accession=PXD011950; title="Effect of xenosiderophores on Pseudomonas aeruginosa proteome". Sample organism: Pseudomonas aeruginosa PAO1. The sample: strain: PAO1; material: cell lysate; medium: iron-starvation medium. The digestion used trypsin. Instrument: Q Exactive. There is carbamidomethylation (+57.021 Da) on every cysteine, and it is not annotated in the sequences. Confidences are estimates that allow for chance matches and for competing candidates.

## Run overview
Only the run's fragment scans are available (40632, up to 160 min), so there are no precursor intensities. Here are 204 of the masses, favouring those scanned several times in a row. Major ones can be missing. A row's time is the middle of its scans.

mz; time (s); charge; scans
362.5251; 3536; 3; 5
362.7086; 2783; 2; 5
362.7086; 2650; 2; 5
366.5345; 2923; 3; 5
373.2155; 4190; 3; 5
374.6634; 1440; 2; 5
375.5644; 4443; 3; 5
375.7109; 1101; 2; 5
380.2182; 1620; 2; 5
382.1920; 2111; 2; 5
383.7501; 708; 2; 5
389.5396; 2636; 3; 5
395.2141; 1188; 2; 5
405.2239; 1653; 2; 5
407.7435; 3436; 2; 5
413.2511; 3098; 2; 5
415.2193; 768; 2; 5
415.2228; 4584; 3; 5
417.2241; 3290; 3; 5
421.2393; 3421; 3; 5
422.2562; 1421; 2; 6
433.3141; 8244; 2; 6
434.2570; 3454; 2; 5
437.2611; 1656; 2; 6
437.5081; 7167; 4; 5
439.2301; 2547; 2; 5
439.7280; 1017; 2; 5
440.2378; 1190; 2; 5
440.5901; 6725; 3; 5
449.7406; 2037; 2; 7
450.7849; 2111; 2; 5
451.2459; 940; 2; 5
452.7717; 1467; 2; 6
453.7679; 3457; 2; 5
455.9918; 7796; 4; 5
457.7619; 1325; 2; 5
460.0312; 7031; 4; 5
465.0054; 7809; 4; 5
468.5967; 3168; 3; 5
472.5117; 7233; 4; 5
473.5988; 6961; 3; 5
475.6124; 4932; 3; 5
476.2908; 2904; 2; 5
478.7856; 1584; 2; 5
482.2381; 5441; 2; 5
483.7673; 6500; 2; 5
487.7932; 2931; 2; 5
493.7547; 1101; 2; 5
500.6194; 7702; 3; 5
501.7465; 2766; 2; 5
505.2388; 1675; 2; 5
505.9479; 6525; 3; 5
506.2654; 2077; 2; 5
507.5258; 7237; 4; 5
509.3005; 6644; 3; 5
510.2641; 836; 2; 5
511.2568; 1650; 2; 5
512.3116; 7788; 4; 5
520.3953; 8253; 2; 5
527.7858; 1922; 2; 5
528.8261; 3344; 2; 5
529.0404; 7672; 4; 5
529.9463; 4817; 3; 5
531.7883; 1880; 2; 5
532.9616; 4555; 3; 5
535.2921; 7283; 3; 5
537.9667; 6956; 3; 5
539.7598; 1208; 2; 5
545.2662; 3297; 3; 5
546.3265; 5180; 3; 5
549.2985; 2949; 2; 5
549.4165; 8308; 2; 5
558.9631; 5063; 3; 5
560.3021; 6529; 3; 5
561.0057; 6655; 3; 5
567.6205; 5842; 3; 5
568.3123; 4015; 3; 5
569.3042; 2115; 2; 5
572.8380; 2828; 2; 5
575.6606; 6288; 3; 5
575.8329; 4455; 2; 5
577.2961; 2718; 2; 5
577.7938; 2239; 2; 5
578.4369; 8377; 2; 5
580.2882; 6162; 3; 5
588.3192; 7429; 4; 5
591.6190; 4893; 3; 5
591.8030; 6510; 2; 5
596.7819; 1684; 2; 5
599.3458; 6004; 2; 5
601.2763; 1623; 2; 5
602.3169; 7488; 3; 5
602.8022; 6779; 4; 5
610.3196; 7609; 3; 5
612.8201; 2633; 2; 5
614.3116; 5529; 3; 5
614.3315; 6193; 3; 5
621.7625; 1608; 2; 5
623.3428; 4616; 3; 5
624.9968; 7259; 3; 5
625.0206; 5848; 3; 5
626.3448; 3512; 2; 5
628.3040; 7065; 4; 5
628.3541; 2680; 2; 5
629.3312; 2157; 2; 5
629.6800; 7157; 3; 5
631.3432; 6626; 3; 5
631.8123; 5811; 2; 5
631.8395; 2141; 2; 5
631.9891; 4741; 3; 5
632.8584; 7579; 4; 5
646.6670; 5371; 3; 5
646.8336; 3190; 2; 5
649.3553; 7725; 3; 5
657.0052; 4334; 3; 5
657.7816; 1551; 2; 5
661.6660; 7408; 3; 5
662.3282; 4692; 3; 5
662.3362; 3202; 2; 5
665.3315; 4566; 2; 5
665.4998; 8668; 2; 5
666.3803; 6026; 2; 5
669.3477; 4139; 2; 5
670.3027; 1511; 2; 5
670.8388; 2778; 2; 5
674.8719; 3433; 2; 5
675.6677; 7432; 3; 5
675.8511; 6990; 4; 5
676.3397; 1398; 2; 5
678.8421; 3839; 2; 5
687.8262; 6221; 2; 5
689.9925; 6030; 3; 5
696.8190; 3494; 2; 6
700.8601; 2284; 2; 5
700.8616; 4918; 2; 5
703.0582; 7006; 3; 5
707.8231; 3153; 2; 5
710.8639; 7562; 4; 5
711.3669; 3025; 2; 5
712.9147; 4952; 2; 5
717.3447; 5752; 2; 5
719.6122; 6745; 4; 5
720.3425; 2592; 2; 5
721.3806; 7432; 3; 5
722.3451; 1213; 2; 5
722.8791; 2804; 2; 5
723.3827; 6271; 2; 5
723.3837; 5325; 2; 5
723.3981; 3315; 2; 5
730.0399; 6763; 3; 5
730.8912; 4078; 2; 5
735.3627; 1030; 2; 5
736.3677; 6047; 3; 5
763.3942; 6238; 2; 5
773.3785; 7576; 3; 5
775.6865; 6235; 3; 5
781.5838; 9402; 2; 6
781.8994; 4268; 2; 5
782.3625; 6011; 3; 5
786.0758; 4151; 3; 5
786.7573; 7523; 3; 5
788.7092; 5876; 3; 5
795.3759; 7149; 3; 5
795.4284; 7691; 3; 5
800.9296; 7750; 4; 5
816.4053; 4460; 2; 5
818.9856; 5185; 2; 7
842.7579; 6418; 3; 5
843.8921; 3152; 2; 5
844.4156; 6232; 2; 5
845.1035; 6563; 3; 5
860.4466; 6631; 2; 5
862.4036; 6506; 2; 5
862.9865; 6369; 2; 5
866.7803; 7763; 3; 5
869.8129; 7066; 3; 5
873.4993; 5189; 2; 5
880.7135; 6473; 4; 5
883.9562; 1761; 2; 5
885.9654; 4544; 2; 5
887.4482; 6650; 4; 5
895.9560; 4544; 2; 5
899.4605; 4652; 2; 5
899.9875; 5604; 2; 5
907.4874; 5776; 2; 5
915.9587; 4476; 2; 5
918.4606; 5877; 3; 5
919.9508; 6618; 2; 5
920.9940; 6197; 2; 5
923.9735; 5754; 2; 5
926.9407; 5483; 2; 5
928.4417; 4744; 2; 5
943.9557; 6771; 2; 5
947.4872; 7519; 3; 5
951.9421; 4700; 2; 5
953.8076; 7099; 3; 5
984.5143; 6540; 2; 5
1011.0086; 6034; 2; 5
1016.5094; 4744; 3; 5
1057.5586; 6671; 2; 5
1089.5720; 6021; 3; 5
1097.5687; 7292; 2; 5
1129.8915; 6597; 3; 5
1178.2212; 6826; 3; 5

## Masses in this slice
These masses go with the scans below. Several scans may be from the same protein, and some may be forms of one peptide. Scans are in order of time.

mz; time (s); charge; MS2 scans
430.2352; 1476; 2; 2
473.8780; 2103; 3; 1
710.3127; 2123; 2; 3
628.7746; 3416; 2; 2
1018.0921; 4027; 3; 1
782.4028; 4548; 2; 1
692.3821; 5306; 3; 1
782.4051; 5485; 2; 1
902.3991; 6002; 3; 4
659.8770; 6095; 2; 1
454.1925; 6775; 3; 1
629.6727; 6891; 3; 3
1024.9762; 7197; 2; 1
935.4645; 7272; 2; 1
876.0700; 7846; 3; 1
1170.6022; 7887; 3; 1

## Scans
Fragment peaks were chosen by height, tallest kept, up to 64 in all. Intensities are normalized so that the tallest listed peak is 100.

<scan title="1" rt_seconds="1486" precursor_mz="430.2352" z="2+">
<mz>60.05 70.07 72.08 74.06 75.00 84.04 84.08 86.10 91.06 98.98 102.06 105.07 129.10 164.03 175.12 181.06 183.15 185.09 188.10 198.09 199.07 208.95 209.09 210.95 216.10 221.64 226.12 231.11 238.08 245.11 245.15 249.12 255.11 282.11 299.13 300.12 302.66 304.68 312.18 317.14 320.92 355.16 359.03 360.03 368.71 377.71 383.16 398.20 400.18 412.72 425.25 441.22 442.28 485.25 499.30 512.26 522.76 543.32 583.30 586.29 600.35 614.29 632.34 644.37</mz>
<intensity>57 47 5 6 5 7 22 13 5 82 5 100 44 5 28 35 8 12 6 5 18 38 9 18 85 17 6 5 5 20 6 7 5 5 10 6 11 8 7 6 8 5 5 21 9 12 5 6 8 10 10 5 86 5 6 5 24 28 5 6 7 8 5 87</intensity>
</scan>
Peak labels:
644.37	y6
442.28	y4
216.10	b2
60.05	a1
70.07	immonium P
543.32	y5
175.12	y1
199.07	b2-NH3
221.64	y4++
377.71	y7-H2O++
299.13	b3-H2O
425.25	y4-NH3
400.18	b4-H2O
84.04	immonium Q-NH3
317.14	b3
300.12	b3-NH3
188.10	a2
74.06	immonium T
72.08	immonium V
198.09	b2-H2O
Rank 1: SQTTPAVR 99%
Source protein: Glycine--tRNA ligase alpha subunit (glyQ, Q9I7B7)

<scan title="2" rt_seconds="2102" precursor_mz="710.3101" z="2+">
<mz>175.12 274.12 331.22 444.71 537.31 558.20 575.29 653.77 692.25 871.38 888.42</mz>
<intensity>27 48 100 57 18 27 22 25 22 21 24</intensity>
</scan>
Peak labels:
331.22	y2
444.71	y7++
274.12	b2
175.12	y1
558.20	internal PTDED
653.77	y10++
888.42	y7
575.29	y4
Rank 1: ICEEPTDEDRR 99%
Source protein: SpoVR family protein (PA0586, Q9I5V1)

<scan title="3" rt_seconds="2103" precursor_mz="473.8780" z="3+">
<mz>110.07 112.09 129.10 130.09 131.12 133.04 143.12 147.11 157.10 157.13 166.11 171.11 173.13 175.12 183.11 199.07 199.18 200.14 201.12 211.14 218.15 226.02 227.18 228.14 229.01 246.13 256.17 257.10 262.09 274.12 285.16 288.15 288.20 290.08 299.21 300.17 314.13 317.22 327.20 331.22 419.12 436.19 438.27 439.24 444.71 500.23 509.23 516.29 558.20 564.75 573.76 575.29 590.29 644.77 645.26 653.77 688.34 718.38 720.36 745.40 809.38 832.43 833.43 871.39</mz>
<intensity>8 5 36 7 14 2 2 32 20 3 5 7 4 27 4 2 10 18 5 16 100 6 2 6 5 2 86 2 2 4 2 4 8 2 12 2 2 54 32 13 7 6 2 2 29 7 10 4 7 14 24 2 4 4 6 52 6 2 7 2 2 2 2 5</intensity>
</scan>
The same neutral mass as scan 2, at another charge and at about the same time. The peaks in common include scan 2's b2, y1, y2, y4, y7++ and y10++.
Peak labels:
653.77	y10++
444.71	y7++
175.12	y1
573.76	y9++
564.75	y9-H2O++
331.22	y2
509.23	y8++
500.23	y8-H2O++
419.12	internal CEE
558.20	internal PTDED
645.26	y10-NH3++
166.11	y2++
871.39	y7-NH3
112.09	immonium R-NH3
274.12	b2
644.77	y10-H2O++
288.15	y4++
246.13	a2
133.04	immonium C(cam)
575.29	y4
314.13	internal PTD
Rank 1: ICEEPTDEDRR 99%
Source protein: SpoVR family protein (PA0586, Q9I5V1)

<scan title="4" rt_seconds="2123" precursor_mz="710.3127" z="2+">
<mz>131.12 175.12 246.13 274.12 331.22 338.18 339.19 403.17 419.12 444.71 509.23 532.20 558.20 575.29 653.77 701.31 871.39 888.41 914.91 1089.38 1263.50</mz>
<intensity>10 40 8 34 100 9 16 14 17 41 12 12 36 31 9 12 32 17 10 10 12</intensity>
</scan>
The same neutral mass as scan 3, at another charge and at about the same time. Shared peaks include that scan's b2, y1, y2, y4, y7++, y8++ and y10++.
Peak labels:
331.22	y2
444.71	y7++
175.12	y1
558.20	internal PTDED
274.12	b2
871.39	y7-NH3
575.29	y4
419.12	internal CEE
888.41	y7
403.17	b3
532.20	b4
509.23	y8++
701.31	p-H2O++
653.77	y10++
246.13	a2
Rank 1: ICEEPTDEDRR 99%
Source protein: SpoVR family protein (PA0586, Q9I5V1)

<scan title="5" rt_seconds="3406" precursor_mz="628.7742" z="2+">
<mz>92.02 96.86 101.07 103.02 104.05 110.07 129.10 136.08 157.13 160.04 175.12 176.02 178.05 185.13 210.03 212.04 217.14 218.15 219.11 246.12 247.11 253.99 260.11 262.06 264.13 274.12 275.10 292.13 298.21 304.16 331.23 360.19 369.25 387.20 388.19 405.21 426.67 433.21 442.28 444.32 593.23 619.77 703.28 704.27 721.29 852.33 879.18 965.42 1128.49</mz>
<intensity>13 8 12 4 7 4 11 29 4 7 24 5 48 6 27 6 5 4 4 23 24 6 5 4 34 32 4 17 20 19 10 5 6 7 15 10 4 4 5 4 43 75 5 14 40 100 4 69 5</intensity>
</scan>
Peak labels:
852.33	y6
619.77	p-H2O++
965.42	y7
593.23	y4
721.29	y5
264.13	a2
274.12	b2-H2O
136.08	immonium Y
175.12	y1
304.16	y2
292.13	b2
388.19	b3-NH3
704.27	y5-NH3
101.07	a1
405.21	b3
104.05	immonium M
387.20	b3-H2O
703.28	y5-H2O
1128.49	y8
260.11	internal MQ
433.21	y3
426.67	y6++
275.10	b2-NH3
Rank 1: QYIMQCEER 99%
Source protein: SpoVR family protein (PA0586, Q9I5V1)

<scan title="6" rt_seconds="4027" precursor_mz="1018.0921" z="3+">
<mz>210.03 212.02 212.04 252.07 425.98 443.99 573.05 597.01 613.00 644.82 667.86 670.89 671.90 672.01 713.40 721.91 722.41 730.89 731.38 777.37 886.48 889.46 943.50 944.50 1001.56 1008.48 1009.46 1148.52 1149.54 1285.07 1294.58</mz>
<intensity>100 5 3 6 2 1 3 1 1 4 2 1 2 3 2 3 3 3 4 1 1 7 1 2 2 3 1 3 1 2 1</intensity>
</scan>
Peak labels: none
Rank 1: no reliable match

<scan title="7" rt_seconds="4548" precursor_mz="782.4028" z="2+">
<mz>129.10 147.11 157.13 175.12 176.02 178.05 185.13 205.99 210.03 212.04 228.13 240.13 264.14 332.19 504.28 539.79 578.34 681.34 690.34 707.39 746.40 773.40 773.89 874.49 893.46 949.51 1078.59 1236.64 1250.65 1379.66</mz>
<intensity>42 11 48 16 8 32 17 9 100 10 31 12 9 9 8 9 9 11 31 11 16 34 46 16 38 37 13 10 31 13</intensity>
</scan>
Peak labels: none
Rank 1: unassigned

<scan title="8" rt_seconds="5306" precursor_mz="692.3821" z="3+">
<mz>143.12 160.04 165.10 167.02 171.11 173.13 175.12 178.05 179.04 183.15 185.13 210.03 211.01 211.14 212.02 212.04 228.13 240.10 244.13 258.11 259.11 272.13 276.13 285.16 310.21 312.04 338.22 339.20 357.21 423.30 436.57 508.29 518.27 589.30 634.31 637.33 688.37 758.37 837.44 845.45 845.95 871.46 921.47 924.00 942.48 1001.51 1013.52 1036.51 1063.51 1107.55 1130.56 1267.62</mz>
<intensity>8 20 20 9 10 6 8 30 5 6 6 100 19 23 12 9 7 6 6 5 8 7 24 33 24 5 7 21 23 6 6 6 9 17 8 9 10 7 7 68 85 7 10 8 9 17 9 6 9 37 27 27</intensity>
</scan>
Peak labels: none
Rank 1: unknown

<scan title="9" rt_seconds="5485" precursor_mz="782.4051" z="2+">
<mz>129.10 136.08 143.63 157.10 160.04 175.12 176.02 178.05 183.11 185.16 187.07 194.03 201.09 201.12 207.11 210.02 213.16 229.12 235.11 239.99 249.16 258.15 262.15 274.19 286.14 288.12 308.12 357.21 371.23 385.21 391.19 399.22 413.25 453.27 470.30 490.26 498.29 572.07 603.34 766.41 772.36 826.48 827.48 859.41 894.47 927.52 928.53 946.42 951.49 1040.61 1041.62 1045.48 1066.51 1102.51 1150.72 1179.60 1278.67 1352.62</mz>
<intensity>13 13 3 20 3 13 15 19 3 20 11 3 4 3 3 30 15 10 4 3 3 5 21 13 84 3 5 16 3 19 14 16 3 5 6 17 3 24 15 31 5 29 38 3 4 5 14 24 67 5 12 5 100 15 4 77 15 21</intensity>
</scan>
Peak labels:
1066.51	y9
286.14	b3
1179.60	y10
951.49	y8
766.41	y6
262.15	y2
185.16	internal VL-CO
157.10	b2
385.21	b4
490.26	y4
357.21	a4
399.22	internal GEVL
603.34	y5
213.16	internal VL
1278.67	y11
391.19	y3
129.10	a2
136.08	immonium Y
175.12	y1
187.07	internal GE
229.12	internal EV
470.30	a5
258.15	a3
894.47	y7
201.12	internal EV-CO
498.29	b5
Rank 1: VGEVLDGQYIVESR 99%
Source protein: NAD kinase (nadK, Q9HZC0)

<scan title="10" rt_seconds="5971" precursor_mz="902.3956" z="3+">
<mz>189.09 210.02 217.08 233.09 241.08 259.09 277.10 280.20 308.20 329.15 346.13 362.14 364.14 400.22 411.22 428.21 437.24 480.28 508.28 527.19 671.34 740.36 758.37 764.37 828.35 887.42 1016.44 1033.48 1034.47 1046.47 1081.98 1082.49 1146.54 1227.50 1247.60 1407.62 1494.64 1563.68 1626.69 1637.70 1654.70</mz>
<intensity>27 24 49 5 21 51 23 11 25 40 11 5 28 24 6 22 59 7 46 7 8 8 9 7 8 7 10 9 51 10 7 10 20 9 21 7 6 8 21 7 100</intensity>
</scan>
Peak labels: none
Rank 1: no confident match

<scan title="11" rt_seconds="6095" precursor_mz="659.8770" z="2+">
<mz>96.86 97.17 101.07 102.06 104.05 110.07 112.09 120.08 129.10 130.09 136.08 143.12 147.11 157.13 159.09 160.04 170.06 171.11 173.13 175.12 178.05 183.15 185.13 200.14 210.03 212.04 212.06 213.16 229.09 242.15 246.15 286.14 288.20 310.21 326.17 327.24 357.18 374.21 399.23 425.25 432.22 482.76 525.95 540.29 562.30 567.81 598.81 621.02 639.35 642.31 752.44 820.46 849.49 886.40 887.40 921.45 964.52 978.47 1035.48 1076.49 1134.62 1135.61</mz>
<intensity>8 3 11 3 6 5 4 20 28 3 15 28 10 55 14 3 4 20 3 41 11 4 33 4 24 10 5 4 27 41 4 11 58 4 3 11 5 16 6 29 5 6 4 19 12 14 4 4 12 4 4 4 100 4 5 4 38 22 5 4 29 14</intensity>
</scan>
Peak labels:
849.49	y7
288.20	y2
157.13	a2
242.15	b3
175.12	y1
964.52	y8
185.13	b2
1134.62	y10
425.25	y7++
143.12	internal IG-CO
171.11	internal IG
540.29	y4
567.81	y10++
562.30	internal PLVHD
639.35	y5
286.14	internal GID
482.76	y8++
110.07	immonium H
213.16	internal LV
112.09	immonium R-NH3
310.21	internal PLV
752.44	y6
326.17	internal IDP
Rank 1: AIGIDPLVHDIR 99%
Source protein: Glycine--tRNA ligase alpha subunit (glyQ, Q9I7B7)

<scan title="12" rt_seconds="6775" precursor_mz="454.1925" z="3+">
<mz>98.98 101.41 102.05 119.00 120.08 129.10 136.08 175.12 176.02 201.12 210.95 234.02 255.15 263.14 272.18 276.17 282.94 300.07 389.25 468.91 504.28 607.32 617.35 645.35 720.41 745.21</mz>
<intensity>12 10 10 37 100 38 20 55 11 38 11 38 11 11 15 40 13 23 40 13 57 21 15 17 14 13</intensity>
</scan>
Peak labels: none
Rank 1: unknown

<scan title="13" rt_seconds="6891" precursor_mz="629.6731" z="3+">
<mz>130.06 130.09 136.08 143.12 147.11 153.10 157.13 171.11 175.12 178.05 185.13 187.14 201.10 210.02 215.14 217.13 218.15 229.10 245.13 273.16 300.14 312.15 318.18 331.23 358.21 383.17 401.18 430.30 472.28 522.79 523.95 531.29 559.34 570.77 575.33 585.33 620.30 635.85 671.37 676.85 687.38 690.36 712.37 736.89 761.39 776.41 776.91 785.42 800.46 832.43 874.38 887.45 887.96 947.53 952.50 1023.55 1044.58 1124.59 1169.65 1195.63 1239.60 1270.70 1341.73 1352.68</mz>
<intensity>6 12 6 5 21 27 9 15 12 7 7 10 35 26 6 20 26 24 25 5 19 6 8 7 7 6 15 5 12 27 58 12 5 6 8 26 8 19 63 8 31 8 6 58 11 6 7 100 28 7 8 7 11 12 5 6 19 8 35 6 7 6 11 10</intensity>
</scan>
Peak labels:
785.42	y14++
671.37	y12++
523.95	y14+++
736.89	y13++
201.10	internal PM-CO
1169.65	y10
153.10	b2-H2O
585.33	y10++
218.15	y2
245.13	internal FP
229.10	internal PM
147.11	y1
217.13	internal FP-CO
635.85	y11++
300.14	internal PMA
171.11	b2
401.18	internal PMAT
472.28	y8++
130.09	y1-NH3
1341.73	y12
887.96	y16++ 13C
157.13	internal LA-CO
318.18	b3
887.45	y16++
331.23	y3
185.13	internal LA
776.91	y14-NH3++
1195.63	b11-H2O
1270.70	y11
776.41	y14-H2O++
143.12	a2
559.34	y5
430.30	y4
Rank 1: LGFPMATPELRDEVLAK 99%
Source protein: Glycine--tRNA ligase alpha subunit (glyQ, Q9I7B7)

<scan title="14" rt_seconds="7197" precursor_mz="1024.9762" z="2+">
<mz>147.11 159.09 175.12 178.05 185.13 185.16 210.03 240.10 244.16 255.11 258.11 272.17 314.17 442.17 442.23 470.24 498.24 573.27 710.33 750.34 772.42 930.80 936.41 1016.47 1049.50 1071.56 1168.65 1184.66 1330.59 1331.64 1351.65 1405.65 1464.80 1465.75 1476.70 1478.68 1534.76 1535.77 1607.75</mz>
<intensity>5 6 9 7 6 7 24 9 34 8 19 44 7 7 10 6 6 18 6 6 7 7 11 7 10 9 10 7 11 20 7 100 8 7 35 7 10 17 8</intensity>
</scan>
Peak labels:
1405.65	y11
1476.70	y12
258.11	internal EQ
573.27	b5
936.41	y7
1049.50	y8
442.23	b4
240.10	internal EQ-H2O
1607.75	y13
314.17	b3
1016.47	p-NH3++
750.34	y6
185.13	b2
159.09	immonium W
470.24	internal PCVL
147.11	y1
Rank 1: LAEQMAPCVLWMDEVEK 99%
Source protein: Uncharacterized AAA domain-containing protein ycf46 (PA0657, Q9I5R4)

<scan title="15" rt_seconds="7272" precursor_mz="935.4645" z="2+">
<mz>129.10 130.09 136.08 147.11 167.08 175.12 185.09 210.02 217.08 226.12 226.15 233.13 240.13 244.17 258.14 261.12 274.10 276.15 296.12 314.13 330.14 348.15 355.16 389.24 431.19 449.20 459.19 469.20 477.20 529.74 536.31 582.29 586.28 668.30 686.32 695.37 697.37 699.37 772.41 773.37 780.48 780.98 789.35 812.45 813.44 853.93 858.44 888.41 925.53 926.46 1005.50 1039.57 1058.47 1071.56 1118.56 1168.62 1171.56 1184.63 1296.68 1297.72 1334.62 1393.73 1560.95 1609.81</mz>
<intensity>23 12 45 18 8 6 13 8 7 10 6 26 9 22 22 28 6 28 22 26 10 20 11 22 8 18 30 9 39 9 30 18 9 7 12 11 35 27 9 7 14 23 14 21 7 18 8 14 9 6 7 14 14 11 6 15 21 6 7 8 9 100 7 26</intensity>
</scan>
Peak labels:
1393.73	y11
136.08	immonium Y
477.20	b4
697.37	y11++
536.31	y4
459.19	b4-H2O
261.12	b2
276.15	y2
699.37	y5
314.13	internal PSE
233.13	a2
1609.81	y13
129.10	y1-H2O
258.14	y2-H2O
296.12	internal PSE-H2O
389.24	y3
1171.56	b10
812.45	y6
348.15	b3
147.11	y1
582.29	internal PQENI
449.20	a4
853.93	y14++
1168.62	y9
1058.47	b9
1039.57	y8
185.09	internal PS
130.09	y1-NH3
695.37	internal PQENIL
355.16	internal EPQ
330.14	b3-H2O
226.12	internal PQ
469.20	internal PQEN
925.53	y7
1334.62	b11
167.08	internal PS-H2O
1296.68	y10
217.08	internal SE
926.46	p-H2O++
Rank 1: YPSEPQENILYFIEK 99%
Source protein: SpoVR family protein (PA0586, Q9I5V1)

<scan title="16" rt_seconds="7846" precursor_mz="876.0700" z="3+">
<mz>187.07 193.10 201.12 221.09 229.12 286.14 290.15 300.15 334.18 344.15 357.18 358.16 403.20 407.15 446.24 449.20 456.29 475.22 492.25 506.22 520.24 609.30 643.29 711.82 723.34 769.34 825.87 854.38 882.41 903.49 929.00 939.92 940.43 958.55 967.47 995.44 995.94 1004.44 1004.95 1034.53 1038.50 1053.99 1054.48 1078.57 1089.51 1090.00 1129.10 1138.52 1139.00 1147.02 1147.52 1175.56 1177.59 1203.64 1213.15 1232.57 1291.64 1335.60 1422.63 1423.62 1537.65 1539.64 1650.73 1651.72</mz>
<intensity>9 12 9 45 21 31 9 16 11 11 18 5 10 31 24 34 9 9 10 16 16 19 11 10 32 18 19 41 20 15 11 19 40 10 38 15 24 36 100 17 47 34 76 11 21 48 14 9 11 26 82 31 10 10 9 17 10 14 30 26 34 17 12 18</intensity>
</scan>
Peak labels:
1054.48	y18++ 13C
1038.50	y9
221.09	b2
854.38	y7
940.43	y16++ 13C
967.47	y8
1004.44	y17++
1537.65	y13
1053.99	y18++
449.20	b4
723.34	y6
1175.56	y10
286.14	internal GID
1422.63	y12
1147.02	y20++
995.94	y17-NH3++
446.24	y4
1089.51	y19++
229.12	internal ID
882.41	y15++
939.92	y16++
609.30	y5
825.87	y14++
1651.72	y14 13C
769.34	y13++
357.18	internal GIDA
520.24	b5
300.15	internal IDA
995.44	y17-H2O++
1335.60	y11
1650.73	y14
193.10	a2
344.15	internal VED
334.18	b3
711.82	y12++
492.25	a5
1138.52	y20-NH3++
187.07	internal DA
475.22	y8-H2O++
290.15	y2
201.12	internal ID-CO
358.16	internal EDL
Rank 1: YGIDAVEDLLDSCHALMNYGVDR 99%
Source protein: SpoVR family protein (PA0586, Q9I5V1)

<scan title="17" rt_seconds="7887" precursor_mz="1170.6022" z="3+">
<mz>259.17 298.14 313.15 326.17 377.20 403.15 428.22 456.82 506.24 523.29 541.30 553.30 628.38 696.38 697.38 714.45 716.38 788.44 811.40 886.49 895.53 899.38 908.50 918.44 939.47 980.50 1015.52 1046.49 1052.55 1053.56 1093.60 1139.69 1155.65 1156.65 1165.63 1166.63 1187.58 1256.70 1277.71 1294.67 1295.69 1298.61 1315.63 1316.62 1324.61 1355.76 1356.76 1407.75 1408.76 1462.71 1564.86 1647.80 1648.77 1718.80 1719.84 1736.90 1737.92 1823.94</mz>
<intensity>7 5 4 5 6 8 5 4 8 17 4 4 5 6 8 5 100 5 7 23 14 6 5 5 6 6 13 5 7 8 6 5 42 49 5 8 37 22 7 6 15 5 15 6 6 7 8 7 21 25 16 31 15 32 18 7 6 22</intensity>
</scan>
Peak labels: none
Rank 1: unknown

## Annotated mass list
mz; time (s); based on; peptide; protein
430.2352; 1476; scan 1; SQTTPAVR; glyQ
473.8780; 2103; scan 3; ICEEPTDEDRR; SpoVR family protein (Q9I5V1)
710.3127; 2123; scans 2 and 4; ICEEPTDEDRR; SpoVR family protein (Q9I5V1)
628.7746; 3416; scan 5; QYIMQCEER; SpoVR family protein (Q9I5V1)
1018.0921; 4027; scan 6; not assigned; -
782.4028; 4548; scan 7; not assigned; -
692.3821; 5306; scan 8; not assigned; -
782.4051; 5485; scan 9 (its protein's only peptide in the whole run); VGEVLDGQYIVESR; nadK (rests on one peptide)
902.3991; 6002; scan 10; not assigned; -
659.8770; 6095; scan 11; AIGIDPLVHDIR; glyQ
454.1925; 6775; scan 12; not assigned; -
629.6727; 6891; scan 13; LGFPMATPELRDEVLAK; glyQ
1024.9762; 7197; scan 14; LAEQMAPCVLWMDEVEK; Uncharacterized AAA domain-containing protein ycf46 (Q9I5R4)
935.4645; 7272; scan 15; YPSEPQENILYFIEK; SpoVR family protein (Q9I5V1)
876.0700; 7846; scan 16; YGIDAVEDLLDSCHALMNYGVDR; SpoVR family protein (Q9I5V1)
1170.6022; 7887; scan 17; not assigned; -

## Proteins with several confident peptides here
- Scans 1, 11 and 13: 3 peptides of Glycine--tRNA ligase alpha subunit (glyQ, Q9I7B7). These scans cover residues 2-9, 106-117 and 294-310 of its 315 residues.
- Scans 2, 3, 4, 5, 15 and 16: 4 peptides of SpoVR family protein (PA0586, Q9I5V1). These scans cover residues 148-179, 228-242 and 341-351 of its 517 residues.